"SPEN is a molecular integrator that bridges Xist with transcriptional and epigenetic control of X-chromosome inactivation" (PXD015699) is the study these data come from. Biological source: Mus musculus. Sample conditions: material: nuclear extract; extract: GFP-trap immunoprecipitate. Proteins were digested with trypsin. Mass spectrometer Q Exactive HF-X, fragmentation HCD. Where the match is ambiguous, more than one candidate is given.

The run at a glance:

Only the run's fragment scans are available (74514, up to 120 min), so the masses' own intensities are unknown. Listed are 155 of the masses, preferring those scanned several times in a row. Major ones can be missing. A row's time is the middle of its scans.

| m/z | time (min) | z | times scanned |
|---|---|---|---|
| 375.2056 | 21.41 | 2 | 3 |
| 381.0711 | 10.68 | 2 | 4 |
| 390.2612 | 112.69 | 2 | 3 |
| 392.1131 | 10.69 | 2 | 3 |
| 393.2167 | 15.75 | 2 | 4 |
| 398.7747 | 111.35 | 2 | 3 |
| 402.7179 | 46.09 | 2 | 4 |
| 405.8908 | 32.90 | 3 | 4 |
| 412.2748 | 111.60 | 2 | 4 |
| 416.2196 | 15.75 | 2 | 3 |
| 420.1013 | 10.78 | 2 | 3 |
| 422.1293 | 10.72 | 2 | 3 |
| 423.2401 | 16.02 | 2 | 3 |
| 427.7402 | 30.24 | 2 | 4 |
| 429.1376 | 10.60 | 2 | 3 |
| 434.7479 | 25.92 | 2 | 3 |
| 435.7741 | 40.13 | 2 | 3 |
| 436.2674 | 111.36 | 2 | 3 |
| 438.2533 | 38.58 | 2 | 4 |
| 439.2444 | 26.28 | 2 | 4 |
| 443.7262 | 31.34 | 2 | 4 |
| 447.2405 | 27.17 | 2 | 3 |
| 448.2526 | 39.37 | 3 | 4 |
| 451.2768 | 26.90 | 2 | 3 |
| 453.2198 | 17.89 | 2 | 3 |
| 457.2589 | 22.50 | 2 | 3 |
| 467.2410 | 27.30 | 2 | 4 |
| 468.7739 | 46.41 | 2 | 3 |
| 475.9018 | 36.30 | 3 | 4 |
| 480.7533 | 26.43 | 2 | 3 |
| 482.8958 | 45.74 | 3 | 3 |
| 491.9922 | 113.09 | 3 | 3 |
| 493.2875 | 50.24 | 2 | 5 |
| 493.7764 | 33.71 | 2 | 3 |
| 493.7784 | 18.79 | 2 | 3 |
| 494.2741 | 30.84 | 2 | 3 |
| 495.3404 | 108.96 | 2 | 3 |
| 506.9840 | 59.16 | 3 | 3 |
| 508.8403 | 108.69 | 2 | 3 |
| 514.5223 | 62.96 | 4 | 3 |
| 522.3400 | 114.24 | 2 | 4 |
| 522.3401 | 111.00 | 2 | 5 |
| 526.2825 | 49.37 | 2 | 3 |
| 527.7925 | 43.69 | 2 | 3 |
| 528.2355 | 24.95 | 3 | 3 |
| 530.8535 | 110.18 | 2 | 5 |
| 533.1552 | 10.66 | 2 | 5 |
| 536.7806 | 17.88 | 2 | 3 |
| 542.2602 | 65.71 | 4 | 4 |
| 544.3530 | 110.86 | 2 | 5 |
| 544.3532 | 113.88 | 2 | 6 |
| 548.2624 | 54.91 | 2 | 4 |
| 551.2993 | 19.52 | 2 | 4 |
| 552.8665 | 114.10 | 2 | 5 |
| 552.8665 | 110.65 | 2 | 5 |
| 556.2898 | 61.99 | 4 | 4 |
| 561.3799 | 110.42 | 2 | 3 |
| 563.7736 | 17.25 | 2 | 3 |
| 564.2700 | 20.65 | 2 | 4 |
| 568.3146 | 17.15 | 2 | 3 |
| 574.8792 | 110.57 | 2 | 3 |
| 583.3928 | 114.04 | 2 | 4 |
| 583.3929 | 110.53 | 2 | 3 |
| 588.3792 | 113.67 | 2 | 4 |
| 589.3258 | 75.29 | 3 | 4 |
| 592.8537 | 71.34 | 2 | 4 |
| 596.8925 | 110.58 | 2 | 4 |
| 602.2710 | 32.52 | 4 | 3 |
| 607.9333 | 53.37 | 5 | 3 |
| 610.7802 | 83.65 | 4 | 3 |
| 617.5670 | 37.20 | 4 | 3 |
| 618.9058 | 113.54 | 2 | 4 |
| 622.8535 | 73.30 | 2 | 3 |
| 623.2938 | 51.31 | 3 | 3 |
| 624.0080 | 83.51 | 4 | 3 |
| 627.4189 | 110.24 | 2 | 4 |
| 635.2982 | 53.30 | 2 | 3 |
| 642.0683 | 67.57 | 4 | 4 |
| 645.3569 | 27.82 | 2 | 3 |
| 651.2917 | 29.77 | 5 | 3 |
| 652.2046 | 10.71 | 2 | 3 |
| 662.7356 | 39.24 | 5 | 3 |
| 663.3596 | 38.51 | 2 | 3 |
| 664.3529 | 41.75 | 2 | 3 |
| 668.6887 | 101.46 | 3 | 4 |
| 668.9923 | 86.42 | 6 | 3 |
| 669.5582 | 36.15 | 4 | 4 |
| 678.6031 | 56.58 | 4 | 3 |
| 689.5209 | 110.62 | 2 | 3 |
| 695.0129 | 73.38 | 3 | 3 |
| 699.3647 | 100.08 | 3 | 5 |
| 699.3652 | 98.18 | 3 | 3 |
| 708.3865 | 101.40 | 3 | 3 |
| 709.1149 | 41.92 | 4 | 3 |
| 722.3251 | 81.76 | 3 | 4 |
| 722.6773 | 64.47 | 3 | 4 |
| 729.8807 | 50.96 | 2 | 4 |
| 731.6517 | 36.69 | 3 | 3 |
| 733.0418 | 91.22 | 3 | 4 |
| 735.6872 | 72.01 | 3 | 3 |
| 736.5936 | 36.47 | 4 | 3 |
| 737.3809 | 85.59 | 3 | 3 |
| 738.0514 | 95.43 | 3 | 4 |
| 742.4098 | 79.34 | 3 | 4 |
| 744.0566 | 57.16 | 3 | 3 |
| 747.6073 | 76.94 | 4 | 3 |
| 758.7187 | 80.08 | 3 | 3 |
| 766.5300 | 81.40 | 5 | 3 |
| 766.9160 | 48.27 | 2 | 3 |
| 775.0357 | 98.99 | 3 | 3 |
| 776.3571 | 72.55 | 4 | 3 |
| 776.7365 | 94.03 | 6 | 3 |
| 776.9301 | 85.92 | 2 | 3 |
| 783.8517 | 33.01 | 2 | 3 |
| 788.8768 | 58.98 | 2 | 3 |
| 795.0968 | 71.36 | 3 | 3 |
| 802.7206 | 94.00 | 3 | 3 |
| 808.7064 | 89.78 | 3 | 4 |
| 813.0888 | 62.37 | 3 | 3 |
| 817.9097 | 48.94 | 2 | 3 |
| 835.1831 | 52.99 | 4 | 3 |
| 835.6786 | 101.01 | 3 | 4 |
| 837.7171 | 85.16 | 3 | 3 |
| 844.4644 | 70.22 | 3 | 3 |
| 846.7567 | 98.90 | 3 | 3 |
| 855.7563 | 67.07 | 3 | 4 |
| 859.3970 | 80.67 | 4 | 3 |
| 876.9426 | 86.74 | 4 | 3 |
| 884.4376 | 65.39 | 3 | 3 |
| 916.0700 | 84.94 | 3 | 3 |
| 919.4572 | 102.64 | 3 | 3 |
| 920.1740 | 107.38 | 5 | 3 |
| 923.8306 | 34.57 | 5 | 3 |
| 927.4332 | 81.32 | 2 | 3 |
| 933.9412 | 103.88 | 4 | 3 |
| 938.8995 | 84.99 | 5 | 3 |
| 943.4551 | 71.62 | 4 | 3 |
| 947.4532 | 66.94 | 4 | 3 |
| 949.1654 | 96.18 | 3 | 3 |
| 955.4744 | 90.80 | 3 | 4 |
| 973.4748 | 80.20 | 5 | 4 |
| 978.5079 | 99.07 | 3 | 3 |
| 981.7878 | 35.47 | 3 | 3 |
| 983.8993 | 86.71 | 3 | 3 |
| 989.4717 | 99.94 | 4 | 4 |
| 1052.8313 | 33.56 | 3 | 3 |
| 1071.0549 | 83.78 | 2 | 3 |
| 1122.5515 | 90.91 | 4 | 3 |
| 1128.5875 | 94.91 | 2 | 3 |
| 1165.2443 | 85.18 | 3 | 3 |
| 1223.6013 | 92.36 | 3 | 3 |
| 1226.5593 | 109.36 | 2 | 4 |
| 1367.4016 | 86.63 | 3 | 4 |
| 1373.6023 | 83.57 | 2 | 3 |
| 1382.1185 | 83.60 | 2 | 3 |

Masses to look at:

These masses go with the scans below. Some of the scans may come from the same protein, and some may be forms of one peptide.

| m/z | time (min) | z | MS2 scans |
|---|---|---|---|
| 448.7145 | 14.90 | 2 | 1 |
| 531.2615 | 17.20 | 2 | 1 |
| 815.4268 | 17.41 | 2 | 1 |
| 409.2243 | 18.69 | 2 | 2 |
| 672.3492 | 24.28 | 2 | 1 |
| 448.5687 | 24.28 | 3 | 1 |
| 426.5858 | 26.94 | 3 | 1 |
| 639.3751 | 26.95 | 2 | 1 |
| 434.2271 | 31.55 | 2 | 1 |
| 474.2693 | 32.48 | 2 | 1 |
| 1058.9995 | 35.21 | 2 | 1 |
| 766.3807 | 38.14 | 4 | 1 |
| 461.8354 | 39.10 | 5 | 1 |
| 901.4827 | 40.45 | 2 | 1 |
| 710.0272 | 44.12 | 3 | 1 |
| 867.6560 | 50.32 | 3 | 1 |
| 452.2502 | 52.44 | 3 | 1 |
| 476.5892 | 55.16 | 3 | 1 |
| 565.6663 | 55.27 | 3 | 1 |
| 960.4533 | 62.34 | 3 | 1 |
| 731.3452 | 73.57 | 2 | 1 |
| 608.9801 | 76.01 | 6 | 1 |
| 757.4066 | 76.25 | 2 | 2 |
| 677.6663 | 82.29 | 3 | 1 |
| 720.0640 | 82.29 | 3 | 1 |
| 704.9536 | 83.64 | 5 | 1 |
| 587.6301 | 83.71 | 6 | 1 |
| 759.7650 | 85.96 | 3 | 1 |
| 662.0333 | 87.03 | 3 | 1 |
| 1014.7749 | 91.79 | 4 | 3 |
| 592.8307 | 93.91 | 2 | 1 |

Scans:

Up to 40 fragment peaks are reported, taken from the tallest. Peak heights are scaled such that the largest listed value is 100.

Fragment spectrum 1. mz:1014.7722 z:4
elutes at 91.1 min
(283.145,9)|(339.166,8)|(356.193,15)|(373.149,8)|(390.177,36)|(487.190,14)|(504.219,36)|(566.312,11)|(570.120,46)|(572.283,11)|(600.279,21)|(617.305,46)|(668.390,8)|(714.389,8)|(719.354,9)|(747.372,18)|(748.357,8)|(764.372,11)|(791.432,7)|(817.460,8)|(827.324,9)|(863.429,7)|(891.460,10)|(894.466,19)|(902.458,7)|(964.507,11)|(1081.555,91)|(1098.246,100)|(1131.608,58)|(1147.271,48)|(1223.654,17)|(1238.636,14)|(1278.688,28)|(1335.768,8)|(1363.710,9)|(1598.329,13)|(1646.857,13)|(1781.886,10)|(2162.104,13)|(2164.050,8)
Likeliest peptide: NFQNIFPPSATLHLSNIPPSVSEDDLKSLFSSNGGVVK, 90%
Protein: Polypyrimidine tract-binding protein 1 (Ptbp1, P17225)
Ion assignments: 1098.246 -> y32^3, 1081.555 -> y21^2, 1147.271 -> y33^3, 617.305 -> b5, 504.219 -> b4, 390.177 -> b3, 600.279 -> b5-17, 894.466 -> y9, 356.193 -> internal-QNI, 1238.636 -> y24^2, 487.190 -> b4-17, 1598.329 -> y31^2, 1646.857 -> y32^2, 2162.104 -> y21, 764.372 -> b6, 1781.886 -> b16, 891.460 -> b16^2, 1363.710 -> y26^2, 668.390 -> y13^2, 1335.768 -> y13, 373.149 -> b3-17

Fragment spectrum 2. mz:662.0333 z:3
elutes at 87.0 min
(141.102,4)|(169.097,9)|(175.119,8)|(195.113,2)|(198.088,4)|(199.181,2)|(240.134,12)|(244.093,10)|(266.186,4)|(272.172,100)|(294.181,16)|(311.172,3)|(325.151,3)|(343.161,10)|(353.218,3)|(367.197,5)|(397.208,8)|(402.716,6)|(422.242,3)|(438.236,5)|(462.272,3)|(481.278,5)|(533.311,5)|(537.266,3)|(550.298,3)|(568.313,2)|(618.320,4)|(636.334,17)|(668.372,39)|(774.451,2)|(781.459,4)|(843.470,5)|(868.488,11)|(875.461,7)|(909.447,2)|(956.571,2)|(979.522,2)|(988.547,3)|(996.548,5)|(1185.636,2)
Likeliest peptide: QDVPPVPAALQSLPALDPR, 99%
Protein: Zinc finger CCCH domain-containing protein 4 (Zc3h4, Q6ZPZ3)
Ion assignments: 272.172 -> y2, 668.372 -> y6, 636.334 -> b6, 294.181 -> internal-VPP, 240.134 -> internal-PAA, 868.488 -> y8, 343.161 -> b3, 244.093 -> b2, 169.097 -> internal-PA, 175.119 -> y1, 397.208 -> internal-PALD, 875.461 -> b9, 996.548 -> y9, 481.278 -> internal-PAALQ, 533.311 -> internal-PPVPAA, 781.459 -> y7, 141.102 -> internal-PA-28, 618.320 -> b6-18, 462.272 -> internal-PPVPA, 988.547 -> b10, 353.218 -> internal-PAAL, 537.266 -> b5, 325.151 -> b3-18, 195.113 -> internal-PP, 568.313 -> internal-PAALQS, 1185.636 -> b12-18, 979.522 -> y9-17

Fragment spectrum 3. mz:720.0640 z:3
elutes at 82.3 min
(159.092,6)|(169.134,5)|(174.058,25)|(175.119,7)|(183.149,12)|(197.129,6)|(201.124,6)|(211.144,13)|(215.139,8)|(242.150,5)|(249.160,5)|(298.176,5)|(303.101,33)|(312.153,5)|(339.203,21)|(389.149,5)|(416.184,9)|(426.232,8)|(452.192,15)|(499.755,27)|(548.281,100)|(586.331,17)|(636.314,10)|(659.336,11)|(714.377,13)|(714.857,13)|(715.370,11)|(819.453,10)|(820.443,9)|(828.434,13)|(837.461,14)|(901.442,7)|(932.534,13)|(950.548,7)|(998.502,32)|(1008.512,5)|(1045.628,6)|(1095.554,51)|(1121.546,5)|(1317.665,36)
Likeliest peptide: QPWGLAALLLPPGSGHTSLSR, 90%
Protein: Poly(A) RNA polymerase, mitochondrial (Mtpap, Q9D0D3)
Ion assignments: 548.281 -> y11^2, 1095.554 -> y11, 998.502 -> y10, 499.755 -> y10^2, 452.192 -> b4-17, 837.461 -> b8, 932.534 -> b9-18, 211.144 -> internal-LP, 183.149 -> internal-LP-28, 636.314 -> b6-17, 819.453 -> b8-18, 820.443 -> b8-17, 901.442 -> y9, 950.548 -> b9, 175.119 -> y1, 1045.628 -> b10-18, 159.092 -> imm(W), 201.124 -> internal-SL, 242.150 -> internal-GLA

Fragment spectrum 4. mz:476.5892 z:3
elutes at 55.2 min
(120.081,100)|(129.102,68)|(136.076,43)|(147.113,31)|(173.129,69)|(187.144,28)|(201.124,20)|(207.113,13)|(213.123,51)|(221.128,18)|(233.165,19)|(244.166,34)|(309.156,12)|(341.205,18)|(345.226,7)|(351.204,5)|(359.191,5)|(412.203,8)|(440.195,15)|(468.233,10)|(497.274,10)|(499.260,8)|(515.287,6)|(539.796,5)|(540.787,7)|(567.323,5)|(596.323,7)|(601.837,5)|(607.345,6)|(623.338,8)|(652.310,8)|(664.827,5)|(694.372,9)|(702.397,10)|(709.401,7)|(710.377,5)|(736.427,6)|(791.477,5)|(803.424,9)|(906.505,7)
Likeliest peptide: SLFSSN[+0.9840]GGVVKGFK, 98%
Protein: Polypyrimidine tract-binding protein 1 (Ptbp1, P17225)
Ion assignments: 120.081 -> imm(F), 173.129 -> a2, 129.102 -> y1-18, 147.113 -> y1, 201.124 -> b2, 497.274 -> y10^2, 540.787 -> y11^2, 906.505 -> y9, 351.204 -> y3, 791.477 -> y8

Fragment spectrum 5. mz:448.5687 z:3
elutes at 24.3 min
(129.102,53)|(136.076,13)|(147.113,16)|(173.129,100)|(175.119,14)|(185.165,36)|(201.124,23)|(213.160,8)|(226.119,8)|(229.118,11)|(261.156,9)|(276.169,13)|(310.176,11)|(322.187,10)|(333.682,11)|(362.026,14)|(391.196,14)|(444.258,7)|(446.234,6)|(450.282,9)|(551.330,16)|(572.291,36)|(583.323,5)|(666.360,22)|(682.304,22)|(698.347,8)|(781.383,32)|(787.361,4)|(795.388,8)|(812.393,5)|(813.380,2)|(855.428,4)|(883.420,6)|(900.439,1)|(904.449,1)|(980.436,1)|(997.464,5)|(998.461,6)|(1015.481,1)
Likeliest peptide: SISRIPEDNANK, 99%
Protein: Wings apart-like protein homolog (Wapl, Q65Z40)
Ion assignments: 173.129 -> a2, 129.102 -> y1-18, 572.291 -> y10^2, 201.124 -> b2, 147.113 -> y1, 261.156 -> y2, 444.258 -> b4, 446.234 -> y4, 883.420 -> y8-17, 787.361 -> y7, 900.439 -> y8

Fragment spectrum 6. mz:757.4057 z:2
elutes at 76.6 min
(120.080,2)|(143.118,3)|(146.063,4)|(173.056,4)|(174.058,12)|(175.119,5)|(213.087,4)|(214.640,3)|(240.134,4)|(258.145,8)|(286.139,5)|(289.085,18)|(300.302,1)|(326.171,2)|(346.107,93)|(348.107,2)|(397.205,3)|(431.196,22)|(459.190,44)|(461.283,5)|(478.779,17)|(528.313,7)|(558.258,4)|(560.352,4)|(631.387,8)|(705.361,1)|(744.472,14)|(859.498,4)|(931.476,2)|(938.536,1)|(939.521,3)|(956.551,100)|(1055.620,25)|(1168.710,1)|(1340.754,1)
Likeliest peptide: [+42.0106]-MDGIVPDIAVGTKR, 99%
Protein: Polypyrimidine tract-binding protein 1 (Ptbp1, P17225)
Ion assignments: 956.551 -> y9, 346.107 -> b3, 459.190 -> b4, 1055.620 -> y10, 431.196 -> a4, 289.085 -> b2, 478.779 -> y9^2, 744.472 -> y7, 174.058 -> b1, 258.145 -> internal-VGT, 631.387 -> y6, 528.313 -> y10^2, 286.139 -> internal-DGI, 461.283 -> y4, 175.119 -> y1, 859.498 -> y8, 240.134 -> internal-VGT-18, 146.063 -> a1, 560.352 -> y5, 173.056 -> internal-DG, 558.258 -> b5, 213.087 -> internal-PD, 397.205 -> internal-PDIA, 939.521 -> y9-17, 326.171 -> internal-PDI, 938.536 -> y9-18, 1340.754 -> y13, 1168.710 -> y11

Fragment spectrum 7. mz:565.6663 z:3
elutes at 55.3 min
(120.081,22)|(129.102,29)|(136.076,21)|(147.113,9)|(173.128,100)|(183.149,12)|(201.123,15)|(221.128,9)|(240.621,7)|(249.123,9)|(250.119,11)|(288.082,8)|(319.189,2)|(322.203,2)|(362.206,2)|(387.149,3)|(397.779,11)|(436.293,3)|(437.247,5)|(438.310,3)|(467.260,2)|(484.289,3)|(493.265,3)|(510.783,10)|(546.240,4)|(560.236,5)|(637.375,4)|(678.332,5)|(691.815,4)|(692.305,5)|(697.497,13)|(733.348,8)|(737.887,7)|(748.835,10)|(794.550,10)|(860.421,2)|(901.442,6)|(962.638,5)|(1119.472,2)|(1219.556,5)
Likeliest peptide: DDGVFKAPAPPLKVIK, 90%
Protein: Wings apart-like protein homolog (Wapl, Q65Z40)
Ion assignments: 129.102 -> y1-18, 120.081 -> imm(F), 697.497 -> y6, 397.779 -> y7^2, 794.550 -> y7, 147.113 -> y1, 733.348 -> b7, 288.082 -> b3, 901.442 -> b9, 962.638 -> y9, 438.310 -> internal-PLKV, 387.149 -> b4, 436.293 -> internal-PPLK

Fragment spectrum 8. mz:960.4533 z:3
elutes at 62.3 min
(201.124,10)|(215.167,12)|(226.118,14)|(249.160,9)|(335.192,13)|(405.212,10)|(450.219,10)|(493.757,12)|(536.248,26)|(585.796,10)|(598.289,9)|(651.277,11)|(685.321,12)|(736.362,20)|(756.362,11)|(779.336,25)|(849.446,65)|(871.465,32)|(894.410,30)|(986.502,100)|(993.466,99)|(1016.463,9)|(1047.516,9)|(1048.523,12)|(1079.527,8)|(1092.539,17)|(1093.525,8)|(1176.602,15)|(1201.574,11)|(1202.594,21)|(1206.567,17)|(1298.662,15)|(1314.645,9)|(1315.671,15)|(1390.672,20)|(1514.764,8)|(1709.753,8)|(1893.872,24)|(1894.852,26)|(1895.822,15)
Likeliest peptide: TRDYTVLHPSCLS[-18.0106]VCNVTIQDTM[+15.9949]ER, 10%; or TRDYTVLHPSCLSVCNVTIQDTM[+15.9949]E[-18.0106]R, 10%; or TRDYTVLHPSCLSVCNVTIQD[-18.0106]TM[+15.9949]ER, 10%; or TRDYTVLHPSCLSVCNVTIQDT[-18.0106]M[+15.9949]ER, 5%; or another sequence or form, 65%
The peaks do not settle the modification site.
Protein: Wings apart-like protein homolog (Wapl, Q65Z40), if the peptide is right
Ion assignments for the leading candidate: 986.502 -> b8, 849.446 -> b7, 536.248 -> b4, 1893.872 -> y17, 736.362 -> b6, 1206.567 -> b22-17^2, 493.757 -> b8^2, 685.321 -> b12-17^2, 585.796 -> b10^2, 1709.753 -> y15

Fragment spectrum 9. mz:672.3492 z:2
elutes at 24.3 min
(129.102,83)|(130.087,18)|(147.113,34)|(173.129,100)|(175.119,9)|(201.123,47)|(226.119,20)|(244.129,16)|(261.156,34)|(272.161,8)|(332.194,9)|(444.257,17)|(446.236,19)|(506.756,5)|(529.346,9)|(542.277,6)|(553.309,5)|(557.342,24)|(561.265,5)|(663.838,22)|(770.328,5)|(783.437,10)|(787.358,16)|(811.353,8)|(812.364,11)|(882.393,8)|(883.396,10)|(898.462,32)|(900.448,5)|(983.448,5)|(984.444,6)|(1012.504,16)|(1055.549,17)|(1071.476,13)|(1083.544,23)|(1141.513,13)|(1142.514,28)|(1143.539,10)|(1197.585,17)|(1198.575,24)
The same neutral mass as scan 5, in a different charge state and at about the same time. Recurring here: that scan's b2, b4, y1, y2, y4, y7 and y8.
Likeliest peptide: SISRIPEDNANK, 99%
Protein: Wings apart-like protein homolog (Wapl, Q65Z40)
Ion assignments: 173.129 -> a2, 129.102 -> y1-18, 201.123 -> b2, 261.156 -> y2, 147.113 -> y1, 898.462 -> b8, 557.342 -> b5, 1083.544 -> b10, 663.838 -> precursor-17^2, 446.236 -> y4, 130.087 -> y1-17, 1197.585 -> b11, 444.257 -> b4, 1055.549 -> a10, 1012.504 -> b9, 244.129 -> y2-17, 787.358 -> y7, 783.437 -> b7, 529.346 -> a5, 332.194 -> y3, 542.277 -> b10^2, 900.448 -> y8, 506.756 -> b9^2, 770.328 -> y7-17, 561.265 -> y5

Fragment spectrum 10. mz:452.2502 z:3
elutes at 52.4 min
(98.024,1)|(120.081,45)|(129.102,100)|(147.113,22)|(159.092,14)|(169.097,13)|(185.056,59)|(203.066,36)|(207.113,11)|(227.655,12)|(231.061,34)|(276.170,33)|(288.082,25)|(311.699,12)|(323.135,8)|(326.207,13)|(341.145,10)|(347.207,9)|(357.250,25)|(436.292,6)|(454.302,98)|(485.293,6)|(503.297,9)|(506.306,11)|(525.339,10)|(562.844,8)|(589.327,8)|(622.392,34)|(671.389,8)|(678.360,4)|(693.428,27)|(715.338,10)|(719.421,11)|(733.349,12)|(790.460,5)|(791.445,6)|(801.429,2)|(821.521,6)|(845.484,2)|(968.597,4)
Compared with scan 7, the neutral mass is about 340.25 Da lighter. Shared peaks include that scan's b3, b7 and y1. Moved by the same mass, divided by the ion's charge: scan 7's y6 to 357.250 (y3 here), y7 to 454.302 (y4 here), y7^2 to 227.655 (y4^2 here), y9 to 622.392 (y6 here).
Likeliest peptide: DDGVFKAPAPPLK, 99%
Protein: Wings apart-like protein homolog (Wapl, Q65Z40)
Ion assignments: 129.102 -> y1-18, 454.302 -> y4, 120.081 -> imm(F), 203.066 -> a2, 231.061 -> b2, 622.392 -> y6, 276.170 -> internal-FK, 693.428 -> y7, 357.250 -> y3, 288.082 -> b3, 147.113 -> y1, 169.097 -> internal-AP, 311.699 -> y6^2, 227.655 -> y4^2, 733.349 -> b7, 525.339 -> y5, 715.338 -> b7-18, 347.207 -> internal-FKA, 562.844 -> y11^2, 436.292 -> y4-18, 821.521 -> y8, 968.597 -> y9

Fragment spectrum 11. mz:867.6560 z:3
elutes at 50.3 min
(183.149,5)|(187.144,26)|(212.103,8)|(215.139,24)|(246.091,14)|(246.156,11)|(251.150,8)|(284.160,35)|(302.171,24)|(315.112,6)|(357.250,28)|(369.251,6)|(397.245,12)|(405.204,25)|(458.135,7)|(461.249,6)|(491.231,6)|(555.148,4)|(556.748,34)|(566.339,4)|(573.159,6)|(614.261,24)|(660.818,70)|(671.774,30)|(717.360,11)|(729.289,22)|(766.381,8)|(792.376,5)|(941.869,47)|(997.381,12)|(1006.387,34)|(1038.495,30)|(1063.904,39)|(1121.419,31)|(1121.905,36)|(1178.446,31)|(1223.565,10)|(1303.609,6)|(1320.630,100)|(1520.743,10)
Likeliest peptide: GGMNDDEDFYDDDMGDGGGGSYRR, 90%
Protein: Zinc finger CCCH domain-containing protein 4 (Zc3h4, Q6ZPZ3)
Ion assignments: 941.869 -> y17^2, 1063.904 -> y19^2, 1006.387 -> y18^2, 556.748 -> y11^2, 1121.419 -> y20^2, 1178.446 -> y21^2, 671.774 -> y13^2, 405.204 -> y8^2, 614.261 -> y12^2, 729.289 -> y14^2, 246.091 -> b3, 997.381 -> y18-18^2, 458.135 -> b5-17, 491.231 -> y10^2, 573.159 -> b6-17, 792.376 -> y8-17
Likely interfering peptide: TISLPNAGQSAAYQASR, charge 2, m/z 867.94; its peaks: 215.139 -> b2, 302.171 -> b3, 461.249 -> y4, 766.381 -> y7, 1038.495 -> y10, 1320.630 -> y13, 1520.743 -> y15

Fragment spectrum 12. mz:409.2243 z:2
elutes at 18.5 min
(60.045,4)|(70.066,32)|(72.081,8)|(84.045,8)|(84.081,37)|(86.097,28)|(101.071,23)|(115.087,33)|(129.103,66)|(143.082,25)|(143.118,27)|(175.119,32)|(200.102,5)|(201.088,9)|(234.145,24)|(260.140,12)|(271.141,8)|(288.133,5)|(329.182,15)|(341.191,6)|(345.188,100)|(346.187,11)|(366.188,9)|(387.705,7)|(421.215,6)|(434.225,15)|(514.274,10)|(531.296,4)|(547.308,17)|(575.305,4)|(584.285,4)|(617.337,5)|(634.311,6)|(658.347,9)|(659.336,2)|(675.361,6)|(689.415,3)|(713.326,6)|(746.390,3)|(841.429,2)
Likeliest peptide: AAQLAESK, 99%
Protein: Wings apart-like protein homolog (Wapl, Q65Z40)
Ion assignments: 129.103 -> y1-18, 84.081 -> imm(K-17), 115.087 -> a2, 86.097 -> imm(L/I), 143.082 -> b2, 234.145 -> y2, 101.071 -> imm(Q), 547.308 -> y5, 434.225 -> y4, 329.182 -> y6-18^2, 658.347 -> y6-17, 84.045 -> imm(E-18), 271.141 -> b3, 675.361 -> y6, 60.045 -> imm(S)

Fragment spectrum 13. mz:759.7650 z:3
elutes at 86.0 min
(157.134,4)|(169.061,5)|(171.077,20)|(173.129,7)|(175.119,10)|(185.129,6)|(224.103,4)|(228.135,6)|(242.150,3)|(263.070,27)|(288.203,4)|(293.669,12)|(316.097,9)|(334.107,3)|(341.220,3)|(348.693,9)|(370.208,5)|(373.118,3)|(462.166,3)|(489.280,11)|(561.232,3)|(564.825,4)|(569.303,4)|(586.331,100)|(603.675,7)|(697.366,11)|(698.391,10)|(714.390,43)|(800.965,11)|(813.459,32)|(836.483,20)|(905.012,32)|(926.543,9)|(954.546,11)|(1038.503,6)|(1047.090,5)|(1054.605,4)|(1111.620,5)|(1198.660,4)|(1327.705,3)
Likeliest peptide: LAGQVHAVQALVQLFLERER, 90%
Protein: Wings apart-like protein homolog (Wapl, Q65Z40)
Ion assignments: 586.331 -> y9-18^2, 905.012 -> y15^2, 836.483 -> y14^2, 800.965 -> y13^2, 954.546 -> y16^2, 698.391 -> y18^3, 175.119 -> y1, 185.129 -> b2, 228.135 -> internal-QV, 370.208 -> b4, 1047.090 -> y18^2, 157.134 -> a2, 242.150 -> b3, 341.220 -> internal-LVQ

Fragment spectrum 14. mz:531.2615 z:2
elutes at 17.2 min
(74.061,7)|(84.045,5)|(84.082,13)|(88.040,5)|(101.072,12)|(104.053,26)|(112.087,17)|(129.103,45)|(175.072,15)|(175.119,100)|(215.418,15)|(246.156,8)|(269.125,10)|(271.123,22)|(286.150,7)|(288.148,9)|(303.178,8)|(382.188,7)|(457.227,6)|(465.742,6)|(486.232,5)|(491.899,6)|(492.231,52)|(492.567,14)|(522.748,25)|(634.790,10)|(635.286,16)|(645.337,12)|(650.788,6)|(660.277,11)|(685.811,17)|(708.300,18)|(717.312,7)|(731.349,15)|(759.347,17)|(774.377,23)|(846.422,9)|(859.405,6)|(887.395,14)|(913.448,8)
Likeliest peptide: MREENVQR, 99%
Protein: Protein BEX1 (Bex1, Q9R224) (or a close relative)
Ion assignments: 175.119 -> y1, 104.053 -> imm(M), 522.748 -> precursor-17^2, 774.377 -> y6, 271.123 -> b2-17, 112.087 -> imm(R-17), 759.347 -> b6, 731.349 -> a6, 887.395 -> b7, 101.072 -> imm(Q), 645.337 -> y5, 660.277 -> b5, 288.148 -> b2, 913.448 -> y7-17, 303.178 -> y2, 286.150 -> y2-17, 465.742 -> y7^2, 859.405 -> a7, 457.227 -> y7-17^2, 84.045 -> imm(E-18)

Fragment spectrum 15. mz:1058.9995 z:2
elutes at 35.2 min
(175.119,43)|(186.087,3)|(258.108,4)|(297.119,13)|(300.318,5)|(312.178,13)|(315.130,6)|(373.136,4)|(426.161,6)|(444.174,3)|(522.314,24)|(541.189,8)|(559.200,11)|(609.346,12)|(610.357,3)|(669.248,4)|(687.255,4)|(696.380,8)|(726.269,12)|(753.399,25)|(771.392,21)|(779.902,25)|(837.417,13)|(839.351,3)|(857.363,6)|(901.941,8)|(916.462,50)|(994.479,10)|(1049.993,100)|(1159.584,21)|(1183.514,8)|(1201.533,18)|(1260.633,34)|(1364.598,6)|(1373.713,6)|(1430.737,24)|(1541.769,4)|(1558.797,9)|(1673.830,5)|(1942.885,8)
Likeliest peptide: EGQEDQGLTKDYGSSPLHR, 99%
Protein: Polypyrimidine tract-binding protein 1 (Ptbp1, P17225)
Ion assignments: 1049.993 -> precursor-18^2, 916.462 -> y8, 175.119 -> y1, 1260.633 -> y11, 779.902 -> y14^2, 753.399 -> y7, 522.314 -> y4, 1430.737 -> y13, 1159.584 -> y10, 771.392 -> y14-17^2, 1201.533 -> b11, 297.119 -> b3-18, 312.178 -> y2, 837.417 -> y15^2, 726.269 -> b7-18, 609.346 -> y5, 559.200 -> b5, 994.479 -> y18^2, 1558.797 -> y14, 541.189 -> b5-18, 901.941 -> y16^2, 696.380 -> y6, 1942.885 -> b18, 1183.514 -> b11-18, 1373.713 -> y12, 857.363 -> b8, 315.130 -> b3, 426.161 -> b4-18, 1364.598 -> b12, 1673.830 -> y15, 669.248 -> b6-18, 687.255 -> b6, 1541.769 -> y14-17, 258.108 -> internal-QE, 373.136 -> internal-QED, 186.087 -> internal-GQ, 839.351 -> b8-18, 444.174 -> b4

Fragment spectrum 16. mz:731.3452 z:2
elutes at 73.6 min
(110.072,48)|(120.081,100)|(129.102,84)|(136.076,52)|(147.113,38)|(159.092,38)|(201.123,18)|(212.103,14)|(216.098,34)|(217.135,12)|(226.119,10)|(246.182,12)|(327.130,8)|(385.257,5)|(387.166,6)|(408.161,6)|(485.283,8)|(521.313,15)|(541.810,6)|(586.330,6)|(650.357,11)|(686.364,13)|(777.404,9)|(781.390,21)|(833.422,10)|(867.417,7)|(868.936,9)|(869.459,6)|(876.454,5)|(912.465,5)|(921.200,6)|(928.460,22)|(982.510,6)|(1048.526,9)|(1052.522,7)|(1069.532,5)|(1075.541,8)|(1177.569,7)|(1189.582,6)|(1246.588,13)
Likeliest peptide: NTGNFFMEFQVK, 99%
Protein: Poly(A) RNA polymerase, mitochondrial (Mtpap, Q9D0D3)
Ion assignments: 120.081 -> imm(F), 129.102 -> y1-18, 147.113 -> y1, 216.098 -> b2, 928.460 -> y7, 781.390 -> y6, 521.313 -> y4, 1246.588 -> y10, 246.182 -> y2, 650.357 -> y5, 1075.541 -> y8, 387.166 -> b4, 408.161 -> internal-FME, 1189.582 -> y9

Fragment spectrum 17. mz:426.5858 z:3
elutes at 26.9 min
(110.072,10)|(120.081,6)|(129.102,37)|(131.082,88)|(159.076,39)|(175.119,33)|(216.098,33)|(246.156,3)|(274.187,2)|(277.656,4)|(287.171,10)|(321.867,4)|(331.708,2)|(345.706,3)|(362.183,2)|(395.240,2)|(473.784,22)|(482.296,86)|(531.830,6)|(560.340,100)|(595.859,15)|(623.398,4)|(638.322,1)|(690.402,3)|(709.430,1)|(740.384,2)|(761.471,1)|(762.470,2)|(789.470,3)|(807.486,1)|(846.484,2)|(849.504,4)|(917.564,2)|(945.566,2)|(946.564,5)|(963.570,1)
Likeliest peptide: SAGVPSRVIHVR, 99%
Protein: Polypyrimidine tract-binding protein 1 (Ptbp1, P17225)
Ion assignments: 560.340 -> y10^2, 131.082 -> a2, 482.296 -> y8^2, 159.076 -> b2, 216.098 -> b3, 175.119 -> y1, 473.784 -> y8-17^2, 595.859 -> y11^2, 110.072 -> imm(H), 531.830 -> y9^2, 946.564 -> y8-17, 623.398 -> y5, 690.402 -> internal-PSRVIH, 945.566 -> y8-18, 274.187 -> y2, 762.470 -> y6-17, 638.322 -> b7-17

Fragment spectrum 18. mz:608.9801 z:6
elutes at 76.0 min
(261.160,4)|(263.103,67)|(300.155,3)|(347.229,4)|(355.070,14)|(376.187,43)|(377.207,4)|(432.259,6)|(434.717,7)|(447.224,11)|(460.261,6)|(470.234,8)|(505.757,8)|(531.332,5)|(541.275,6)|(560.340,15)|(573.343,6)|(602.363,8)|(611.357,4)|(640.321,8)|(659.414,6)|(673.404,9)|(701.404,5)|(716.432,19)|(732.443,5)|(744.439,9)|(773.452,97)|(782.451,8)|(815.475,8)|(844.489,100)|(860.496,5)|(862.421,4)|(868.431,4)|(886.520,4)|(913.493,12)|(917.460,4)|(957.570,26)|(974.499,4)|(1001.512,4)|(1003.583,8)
Likeliest peptide: KM[+15.9949]ALIQMGSVEEAVQALIELHNHDLGENHHLR, 60%; or another sequence or form, 40%
Protein: Polypyrimidine tract-binding protein 1 (Ptbp1, P17225), if the peptide is right
Ion assignments: 673.404 -> a6, 460.261 -> b4, 573.343 -> b5, 701.404 -> b6, 917.460 -> y15^2, 862.421 -> y7

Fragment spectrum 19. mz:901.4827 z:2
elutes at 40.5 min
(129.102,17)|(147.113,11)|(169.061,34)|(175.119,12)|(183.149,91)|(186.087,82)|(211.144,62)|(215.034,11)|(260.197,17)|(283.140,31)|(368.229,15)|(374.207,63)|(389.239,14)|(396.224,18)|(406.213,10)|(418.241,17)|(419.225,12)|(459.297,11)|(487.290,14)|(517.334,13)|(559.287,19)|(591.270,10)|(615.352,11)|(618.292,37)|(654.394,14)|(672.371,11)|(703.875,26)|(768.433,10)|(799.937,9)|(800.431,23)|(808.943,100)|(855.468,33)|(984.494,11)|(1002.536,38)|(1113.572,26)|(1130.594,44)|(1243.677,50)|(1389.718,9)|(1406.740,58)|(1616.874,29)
Likeliest peptide: GQPIYIQFSNHKELK, 99%
Protein: Polypyrimidine tract-binding protein 1 (Ptbp1, P17225)
Ion assignments: 808.943 -> y13^2, 183.149 -> internal-PI-28, 186.087 -> b2, 374.207 -> internal-PIY, 211.144 -> internal-PI, 1406.740 -> y11, 1243.677 -> y10, 1130.594 -> y9, 1002.536 -> y8, 169.061 -> b2-17, 855.468 -> y7, 283.140 -> b3, 1616.874 -> y13, 1113.572 -> y9-17, 703.875 -> y11^2, 800.431 -> b7, 559.287 -> b5, 396.224 -> b4, 260.197 -> y2, 129.102 -> y1-18, 368.229 -> a4, 389.239 -> y3, 487.290 -> internal-PIYI, 654.394 -> y5, 517.334 -> y4, 147.113 -> y1, 672.371 -> b6, 615.352 -> internal-PIYIQ, 768.433 -> y6, 799.937 -> y13-18^2, 1389.718 -> y11-17

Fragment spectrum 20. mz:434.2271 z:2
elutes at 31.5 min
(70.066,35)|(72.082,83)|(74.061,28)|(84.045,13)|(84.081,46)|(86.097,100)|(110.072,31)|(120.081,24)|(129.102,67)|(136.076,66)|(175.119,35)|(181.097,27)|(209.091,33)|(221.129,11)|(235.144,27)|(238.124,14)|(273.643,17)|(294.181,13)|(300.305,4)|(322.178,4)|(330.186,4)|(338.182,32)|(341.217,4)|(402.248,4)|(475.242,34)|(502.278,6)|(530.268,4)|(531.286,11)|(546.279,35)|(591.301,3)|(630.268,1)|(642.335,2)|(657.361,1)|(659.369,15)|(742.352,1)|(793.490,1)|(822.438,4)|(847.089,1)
Likeliest peptide: [-17.0265]-QPIAHYR, 99%
Protein: Protein BEX1 (Bex1, Q9R224)
Ion assignments: 86.097 -> imm(L/I), 136.076 -> imm(Y), 546.279 -> y4, 175.119 -> y1, 70.066 -> imm(P), 475.242 -> y3, 209.091 -> b2, 338.182 -> y2, 110.072 -> imm(H), 181.097 -> a2, 273.643 -> y4^2, 659.369 -> y5, 84.045 -> a1, 294.181 -> a3, 502.278 -> a5, 330.186 -> y5^2, 322.178 -> b3, 530.268 -> b5, 642.335 -> y5-17

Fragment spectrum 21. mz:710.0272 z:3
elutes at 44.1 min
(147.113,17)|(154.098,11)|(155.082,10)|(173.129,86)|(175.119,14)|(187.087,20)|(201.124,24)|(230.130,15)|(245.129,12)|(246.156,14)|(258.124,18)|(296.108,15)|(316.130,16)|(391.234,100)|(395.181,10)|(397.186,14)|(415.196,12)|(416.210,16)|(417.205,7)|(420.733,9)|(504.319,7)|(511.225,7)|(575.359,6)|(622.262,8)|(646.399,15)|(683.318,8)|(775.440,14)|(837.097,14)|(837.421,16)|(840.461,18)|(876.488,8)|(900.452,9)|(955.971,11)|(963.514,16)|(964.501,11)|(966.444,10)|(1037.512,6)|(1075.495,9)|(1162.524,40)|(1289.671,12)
Likeliest peptide: SLQNGTHTPTQSTEAAIPFK, 99%
Protein: Poly(A) RNA polymerase, mitochondrial (Mtpap, Q9D0D3)
Ion assignments: 391.234 -> y3, 173.129 -> a2, 201.124 -> b2, 147.113 -> y1, 963.514 -> y9, 646.399 -> y6, 397.186 -> internal-GTHT, 775.440 -> y7, 245.129 -> internal-PF, 1289.671 -> y12, 955.971 -> y18-17^2, 900.452 -> y17^2, 876.488 -> y8, 504.319 -> y4, 575.359 -> y5, 1037.512 -> b10

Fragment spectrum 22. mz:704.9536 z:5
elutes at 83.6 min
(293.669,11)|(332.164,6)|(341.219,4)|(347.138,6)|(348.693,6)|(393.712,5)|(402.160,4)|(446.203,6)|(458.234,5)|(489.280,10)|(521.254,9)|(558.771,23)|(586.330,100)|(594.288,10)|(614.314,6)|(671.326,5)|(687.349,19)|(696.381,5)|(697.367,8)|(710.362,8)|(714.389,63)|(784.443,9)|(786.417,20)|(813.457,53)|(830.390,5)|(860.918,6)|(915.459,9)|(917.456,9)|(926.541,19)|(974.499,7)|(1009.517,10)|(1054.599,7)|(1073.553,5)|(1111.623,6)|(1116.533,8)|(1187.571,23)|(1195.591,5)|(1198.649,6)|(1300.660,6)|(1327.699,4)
Likeliest peptide: M[+15.9949]ALIQMGSVEEAVQALIELHNHDLGENHHLR, 50%; or MALIQM[+15.9949]GSVEEAVQALIELHNHDLGENHHLR, 10%; or another sequence or form, 40%
The peaks do not settle the modification site.
Protein: Polypyrimidine tract-binding protein 1 (Ptbp1, P17225), if the peptide is right
Ion assignments for the leading candidate: 1009.517 -> y17^2, 917.456 -> y15^2, 697.367 -> b7-64, 860.918 -> y14^2, 614.314 -> y10^2, 332.164 -> b3, 1073.553 -> y18^2, 830.390 -> b8-18, 671.326 -> y11^2

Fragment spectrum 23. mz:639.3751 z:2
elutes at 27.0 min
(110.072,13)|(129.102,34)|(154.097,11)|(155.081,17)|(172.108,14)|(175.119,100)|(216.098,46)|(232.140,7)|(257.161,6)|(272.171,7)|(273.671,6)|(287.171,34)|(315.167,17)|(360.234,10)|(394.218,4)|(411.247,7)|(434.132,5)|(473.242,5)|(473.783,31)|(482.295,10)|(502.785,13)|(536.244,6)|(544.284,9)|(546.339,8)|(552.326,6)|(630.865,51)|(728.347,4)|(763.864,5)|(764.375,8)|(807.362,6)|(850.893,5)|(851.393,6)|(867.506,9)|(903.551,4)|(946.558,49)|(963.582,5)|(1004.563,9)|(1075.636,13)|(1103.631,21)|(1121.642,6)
Same neutral mass as scan 17, in a different charge state and at about the same time. Recurring here: that scan's b3, y1 and y8^2.
Likeliest peptide: SAGVPSRVIHVR, 90%
Protein: Polypyrimidine tract-binding protein 1 (Ptbp1, P17225)
Ion assignments: 175.119 -> y1, 630.865 -> precursor-17^2, 946.558 -> y8-17, 216.098 -> b3, 287.171 -> a4, 473.783 -> y8-17^2, 1103.631 -> b11, 315.167 -> b4, 110.072 -> imm(H), 502.785 -> b10^2, 1075.636 -> a11, 482.295 -> y8^2, 1004.563 -> b10, 867.506 -> b9, 411.247 -> y3, 257.161 -> y2-17, 963.582 -> y8, 394.218 -> y3-17

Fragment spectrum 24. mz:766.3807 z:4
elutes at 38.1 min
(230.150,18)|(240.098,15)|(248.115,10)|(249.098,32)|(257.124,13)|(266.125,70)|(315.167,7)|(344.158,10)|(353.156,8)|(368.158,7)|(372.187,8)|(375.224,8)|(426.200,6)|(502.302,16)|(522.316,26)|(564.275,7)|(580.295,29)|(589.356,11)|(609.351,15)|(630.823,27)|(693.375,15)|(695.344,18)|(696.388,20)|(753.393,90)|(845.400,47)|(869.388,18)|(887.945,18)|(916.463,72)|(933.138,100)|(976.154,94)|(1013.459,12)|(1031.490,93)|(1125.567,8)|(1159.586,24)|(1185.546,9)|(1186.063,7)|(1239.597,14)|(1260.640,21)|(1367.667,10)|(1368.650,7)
Against scan 15, this peptide measures about 945.51 Da heavier. The peaks in common include scan 15's y4, y5, y6, y7, y8 and y10. Moved by the same mass: that scan's b3 to 1260.640 (b11 here).
Likeliest peptide: HQSVQLPREGQEDQGLTKDYGSSPLHR, 99%
Protein: Polypyrimidine tract-binding protein 1 (Ptbp1, P17225)
Ion assignments: 933.138 -> y25^3, 1031.490 -> y9, 753.393 -> y7, 916.463 -> y8, 266.125 -> b2, 845.400 -> b15^2, 249.098 -> b2-17, 580.295 -> b5, 630.823 -> b11^2, 522.316 -> y4, 1159.586 -> y10, 1260.640 -> b11, 696.388 -> y6, 695.344 -> b12^2, 230.150 -> internal-TK, 609.351 -> y5, 693.375 -> b6, 248.115 -> b2-18, 1367.667 -> b25-17^2, 353.156 -> b3, 315.167 -> internal-QSV

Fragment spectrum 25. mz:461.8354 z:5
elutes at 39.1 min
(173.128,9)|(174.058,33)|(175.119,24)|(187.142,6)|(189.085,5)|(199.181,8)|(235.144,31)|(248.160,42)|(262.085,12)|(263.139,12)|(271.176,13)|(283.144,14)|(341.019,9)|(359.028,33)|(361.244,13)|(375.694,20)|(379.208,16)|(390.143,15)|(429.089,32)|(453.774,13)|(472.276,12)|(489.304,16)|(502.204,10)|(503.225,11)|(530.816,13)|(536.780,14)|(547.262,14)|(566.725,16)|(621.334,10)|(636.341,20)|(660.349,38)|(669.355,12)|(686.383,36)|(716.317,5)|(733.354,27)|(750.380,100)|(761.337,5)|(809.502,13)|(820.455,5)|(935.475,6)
Likeliest peptide: HWNHPDSEELPGPPIAKPQR, 90%
Protein: Wings apart-like protein homolog (Wapl, Q65Z40)
Ion assignments: 175.119 -> y1, 566.725 -> b9^2, 453.774 -> y8^2, 530.816 -> y10^2, 809.502 -> y7, 502.204 -> b8^2

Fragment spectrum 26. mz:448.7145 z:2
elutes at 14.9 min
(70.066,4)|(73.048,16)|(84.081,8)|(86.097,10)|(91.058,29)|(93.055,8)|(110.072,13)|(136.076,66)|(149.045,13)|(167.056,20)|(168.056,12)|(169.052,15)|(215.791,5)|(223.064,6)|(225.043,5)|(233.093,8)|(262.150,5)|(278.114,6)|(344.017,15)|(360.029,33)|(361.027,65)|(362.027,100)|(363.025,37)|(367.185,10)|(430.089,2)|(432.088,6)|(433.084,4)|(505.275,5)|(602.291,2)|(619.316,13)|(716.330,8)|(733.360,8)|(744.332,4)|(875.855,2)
Likeliest peptide: YNNDKSR, 99%
Protein: Polypyrimidine tract-binding protein 1 (Ptbp1, P17225) (or a close relative)
Ion assignments: 136.076 -> imm(Y), 619.316 -> y5, 367.185 -> y6^2, 733.360 -> y6, 716.330 -> y6-17, 84.081 -> imm(K-17), 278.114 -> b2, 262.150 -> y2, 505.275 -> y4, 602.291 -> y5-17

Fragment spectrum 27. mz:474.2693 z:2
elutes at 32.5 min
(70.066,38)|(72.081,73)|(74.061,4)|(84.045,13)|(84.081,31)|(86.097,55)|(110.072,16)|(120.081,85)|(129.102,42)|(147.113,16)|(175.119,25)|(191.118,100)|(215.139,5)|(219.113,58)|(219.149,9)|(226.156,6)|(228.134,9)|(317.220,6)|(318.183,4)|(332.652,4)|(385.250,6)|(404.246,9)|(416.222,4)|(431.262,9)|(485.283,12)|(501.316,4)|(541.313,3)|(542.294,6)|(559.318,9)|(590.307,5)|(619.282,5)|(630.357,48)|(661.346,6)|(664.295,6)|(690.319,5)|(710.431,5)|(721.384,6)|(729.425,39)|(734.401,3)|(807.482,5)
Likeliest peptide: AFVAQNGLK, 99%
Protein: RIKEN cDNA A630089N07 gene (A630089N07Rik, A0A338P6Q3)
Ion assignments: 191.118 -> a2, 120.081 -> imm(F), 72.081 -> imm(V), 219.113 -> b2, 86.097 -> imm(L/I), 630.357 -> y6, 129.102 -> y1-18, 729.425 -> y7, 84.081 -> imm(K-17), 147.113 -> y1, 84.045 -> imm(Q-17), 559.318 -> y5, 431.262 -> y4, 542.294 -> y5-17, 317.220 -> y3, 318.183 -> b3

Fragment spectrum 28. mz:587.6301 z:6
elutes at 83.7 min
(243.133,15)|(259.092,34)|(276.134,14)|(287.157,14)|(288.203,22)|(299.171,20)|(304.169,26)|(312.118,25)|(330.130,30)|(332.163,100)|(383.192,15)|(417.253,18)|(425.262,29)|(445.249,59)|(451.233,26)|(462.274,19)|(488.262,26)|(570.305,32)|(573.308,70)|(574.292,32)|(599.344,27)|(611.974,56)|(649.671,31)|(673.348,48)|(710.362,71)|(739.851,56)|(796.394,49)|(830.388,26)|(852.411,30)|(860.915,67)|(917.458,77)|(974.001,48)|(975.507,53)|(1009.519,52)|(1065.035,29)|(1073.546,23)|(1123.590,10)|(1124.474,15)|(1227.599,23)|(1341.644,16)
Likeliest peptide: M[+15.9949]ALIQMGSVEEAVQALIELHNHDLGENHHLR, 99%
Protein: Polypyrimidine tract-binding protein 1 (Ptbp1, P17225)
Ion assignments: 332.163 -> b3, 917.458 -> y15^2, 573.308 -> b5, 860.915 -> y14^2, 445.249 -> b4, 611.974 -> y15^3, 739.851 -> y12^2, 975.507 -> y8, 1009.519 -> y17^2, 796.394 -> y13^2, 673.348 -> y17^3, 974.001 -> y16^2, 259.092 -> internal-EE, 649.671 -> y16^3, 852.411 -> y14-17^2, 330.130 -> internal-EEA, 425.262 -> y3, 1065.035 -> y18-17^2, 830.388 -> b8-18, 304.169 -> a3, 488.262 -> y8^2, 312.118 -> internal-EEA-18, 1073.546 -> y18^2, 1227.599 -> y10, 288.203 -> y2, 299.171 -> internal-AVQ, 417.253 -> a4, 1341.644 -> y11, 243.133 -> internal-IE

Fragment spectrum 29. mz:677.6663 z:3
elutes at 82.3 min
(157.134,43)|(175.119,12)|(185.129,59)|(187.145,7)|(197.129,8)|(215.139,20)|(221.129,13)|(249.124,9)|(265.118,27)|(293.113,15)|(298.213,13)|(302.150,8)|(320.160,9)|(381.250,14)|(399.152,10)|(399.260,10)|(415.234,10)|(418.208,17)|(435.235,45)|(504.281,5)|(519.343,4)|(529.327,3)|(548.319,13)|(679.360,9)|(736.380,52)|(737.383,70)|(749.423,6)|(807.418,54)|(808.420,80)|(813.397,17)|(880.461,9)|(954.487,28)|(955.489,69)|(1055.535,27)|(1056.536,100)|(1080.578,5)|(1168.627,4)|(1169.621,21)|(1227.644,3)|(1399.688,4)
Likeliest peptide: EYLPEGDFSIMTEMLKK, 90%
Protein: Wings apart-like protein homolog (Wapl, Q65Z40)
Ion assignments: 265.118 -> a2, 813.397 -> y14^2, 293.113 -> b2, 880.461 -> y7, 749.423 -> y6, 1080.578 -> y9, 1399.688 -> y12, 1227.644 -> y10
Likely interfering peptide: ALITFAGMIPYR, charge 2, m/z 676.87; its peaks: 175.119 -> y1, 185.129 -> b2, 298.213 -> b3, 399.260 -> b4, 435.235 -> y3, 548.319 -> y4, 679.360 -> y5, 736.380 -> y6, 807.418 -> y7, 954.487 -> y8, 1055.535 -> y9

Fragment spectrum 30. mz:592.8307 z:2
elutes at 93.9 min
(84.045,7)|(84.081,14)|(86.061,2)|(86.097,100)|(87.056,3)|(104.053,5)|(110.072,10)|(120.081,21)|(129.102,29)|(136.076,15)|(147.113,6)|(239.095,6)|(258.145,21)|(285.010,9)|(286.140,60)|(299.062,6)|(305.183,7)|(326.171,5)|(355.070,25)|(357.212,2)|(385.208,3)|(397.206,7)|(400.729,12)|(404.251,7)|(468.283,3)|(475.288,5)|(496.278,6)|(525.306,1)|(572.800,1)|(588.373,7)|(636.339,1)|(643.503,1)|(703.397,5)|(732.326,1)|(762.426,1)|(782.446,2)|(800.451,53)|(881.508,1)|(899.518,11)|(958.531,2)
Likeliest peptide: DGIVPDIAVGTK, 99%
Protein: Polypyrimidine tract-binding protein 1 (Ptbp1, P17225)
Ion assignments: 86.097 -> imm(L/I), 286.140 -> b3, 800.451 -> y8, 129.102 -> y1-18, 258.145 -> a3, 84.081 -> imm(K-17), 400.729 -> y8^2, 899.518 -> y9, 397.206 -> internal-PDIA, 588.373 -> y6, 404.251 -> y4, 305.183 -> y3, 147.113 -> y1, 496.278 -> internal-PDIAV, 475.288 -> y5, 703.397 -> y7, 326.171 -> internal-PDI, 385.208 -> b4, 357.212 -> a4, 782.446 -> y8-18, 881.508 -> y9-18

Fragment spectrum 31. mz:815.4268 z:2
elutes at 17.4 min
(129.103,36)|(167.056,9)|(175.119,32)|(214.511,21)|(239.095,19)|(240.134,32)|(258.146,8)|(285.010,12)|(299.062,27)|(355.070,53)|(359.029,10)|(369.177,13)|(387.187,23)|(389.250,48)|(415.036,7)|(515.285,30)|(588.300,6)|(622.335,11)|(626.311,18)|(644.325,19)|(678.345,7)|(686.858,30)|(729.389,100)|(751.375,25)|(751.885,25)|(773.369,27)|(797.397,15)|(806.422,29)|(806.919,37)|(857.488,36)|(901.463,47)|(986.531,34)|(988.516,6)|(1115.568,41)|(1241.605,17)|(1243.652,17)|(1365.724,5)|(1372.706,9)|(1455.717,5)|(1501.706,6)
Likeliest peptide: KEEKEEKPQDTIR, 99%
Protein: Protein BEX1 (Bex1, Q9R224)
Ion assignments: 729.389 -> y6, 389.250 -> y3, 901.463 -> b7, 1115.568 -> y9, 806.919 -> precursor-17^2, 857.488 -> y7, 986.531 -> y8, 240.134 -> b2-18, 175.119 -> y1, 686.858 -> y11^2, 515.285 -> b4, 806.422 -> precursor-18^2, 773.369 -> b6, 751.375 -> y12^2, 387.187 -> b3, 644.325 -> b5, 626.311 -> b5-18, 1241.605 -> b10, 1243.652 -> y10, 369.177 -> b3-18, 622.335 -> y10^2, 1372.706 -> y11, 258.146 -> b2, 678.345 -> y11-17^2, 1455.717 -> b12

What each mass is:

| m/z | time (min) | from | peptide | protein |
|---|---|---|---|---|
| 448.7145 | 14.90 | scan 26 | YNNDKSR | Ptbp1 (or a close relative) |
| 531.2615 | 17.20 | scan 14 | MREENVQR | Bex1 (or a close relative) |
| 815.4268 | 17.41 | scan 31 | KEEKEEKPQDTIR | Bex1 |
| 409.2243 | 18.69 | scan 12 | AAQLAESK | Wapl |
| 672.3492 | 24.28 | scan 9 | SISRIPEDNANK | Wapl |
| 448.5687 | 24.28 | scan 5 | SISRIPEDNANK | Wapl |
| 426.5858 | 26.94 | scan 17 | SAGVPSRVIHVR | Ptbp1 |
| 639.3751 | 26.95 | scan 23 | SAGVPSRVIHVR | Ptbp1 |
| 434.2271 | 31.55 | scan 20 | [-17.0265]-QPIAHYR | Bex1 |
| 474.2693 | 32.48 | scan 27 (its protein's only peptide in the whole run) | AFVAQNGLK | RIKEN cDNA A630089N07 gene (A0A338P6Q3) (rests on one peptide) |
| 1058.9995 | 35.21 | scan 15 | EGQEDQGLTKDYGSSPLHR | Ptbp1 |
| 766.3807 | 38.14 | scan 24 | HQSVQLPREGQEDQGLTKDYGSSPLHR | Ptbp1 |
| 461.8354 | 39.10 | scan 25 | HWNHPDSEELPGPPIAKPQR | Wapl |
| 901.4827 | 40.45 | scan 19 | GQPIYIQFSNHKELK | Ptbp1 |
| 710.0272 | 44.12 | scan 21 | SLQNGTHTPTQSTEAAIPFK | Mtpap |
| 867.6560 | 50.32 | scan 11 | GGMNDDEDFYDDDMGDGGGGSYRR | Zc3h4 |
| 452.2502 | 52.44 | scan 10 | DDGVFKAPAPPLK | Wapl |
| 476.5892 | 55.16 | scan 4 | SLFSSN[+0.9840]GGVVKGFK | Ptbp1 |
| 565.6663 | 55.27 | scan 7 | DDGVFKAPAPPLKVIK | Wapl |
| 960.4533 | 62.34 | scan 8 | TRDYTVLHPSCLS[-18.0106]VCNVTIQDTM[+15.9949]ER (only a guess) | Wapl, if the peptide is right |
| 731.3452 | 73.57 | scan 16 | NTGNFFMEFQVK | Mtpap |
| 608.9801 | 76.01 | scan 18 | KM[+15.9949]ALIQMGSVEEAVQALIELHNHDLGENHHLR (uncertain) | Ptbp1, if the peptide is right |
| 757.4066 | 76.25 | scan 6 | [+42.0106]-MDGIVPDIAVGTKR | Ptbp1 |
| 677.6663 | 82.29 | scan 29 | EYLPEGDFSIMTEMLKK | Wapl |
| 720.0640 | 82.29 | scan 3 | QPWGLAALLLPPGSGHTSLSR | Mtpap |
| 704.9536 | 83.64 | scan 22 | M[+15.9949]ALIQMGSVEEAVQALIELHNHDLGENHHLR (uncertain) | Ptbp1, if the peptide is right |
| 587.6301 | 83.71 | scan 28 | M[+15.9949]ALIQMGSVEEAVQALIELHNHDLGENHHLR | Ptbp1 |
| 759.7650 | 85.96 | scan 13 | LAGQVHAVQALVQLFLERER | Wapl |
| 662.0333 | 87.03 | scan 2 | QDVPPVPAALQSLPALDPR | Zc3h4 |
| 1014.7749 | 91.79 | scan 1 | NFQNIFPPSATLHLSNIPPSVSEDDLKSLFSSNGGVVK | Ptbp1 |
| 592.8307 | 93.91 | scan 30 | DGIVPDIAVGTK | Ptbp1 |

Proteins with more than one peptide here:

- Scans 1, 4, 6, 15, 17, 19, 23, 24, 26, 28 and 30: 10 peptides of Polypyrimidine tract-binding protein 1 (Ptbp1, P17225). These scans cover residues 1-14, 52-63, 122-136, 266-272, 435-461, 469-509 and 517-547 of its 555 residues. 1 of the peptides could also come from a close relative. Scans 18 and 22 may belong here too.
- Scans 2 and 11: 2 peptides of Zinc finger CCCH domain-containing protein 4 (Zc3h4, Q6ZPZ3). These scans cover residues 354-377 and 999-1017 of its 1304 residues.
- Scans 3, 16 and 21: 3 peptides of Poly(A) RNA polymerase, mitochondrial (Mtpap, Q9D0D3). These scans cover residues 126-145, 264-275 and 526-546 of its 585 residues.
- Scans 5, 7, 9, 10, 12, 13, 25 and 29: 7 peptides of Wings apart-like protein homolog (Wapl, Q65Z40). These scans cover residues 146-157, 568-587, 601-616, 1036-1063 and 1155-1171 of its 1200 residues. Scan 8 may belong here too.
- Scans 14, 20 and 31: 3 peptides of Protein BEX1 (Bex1, Q9R224). These scans cover residues 20-32, 60-66 and 80-87 of its 128 residues. 1 of the peptides could also come from a close relative.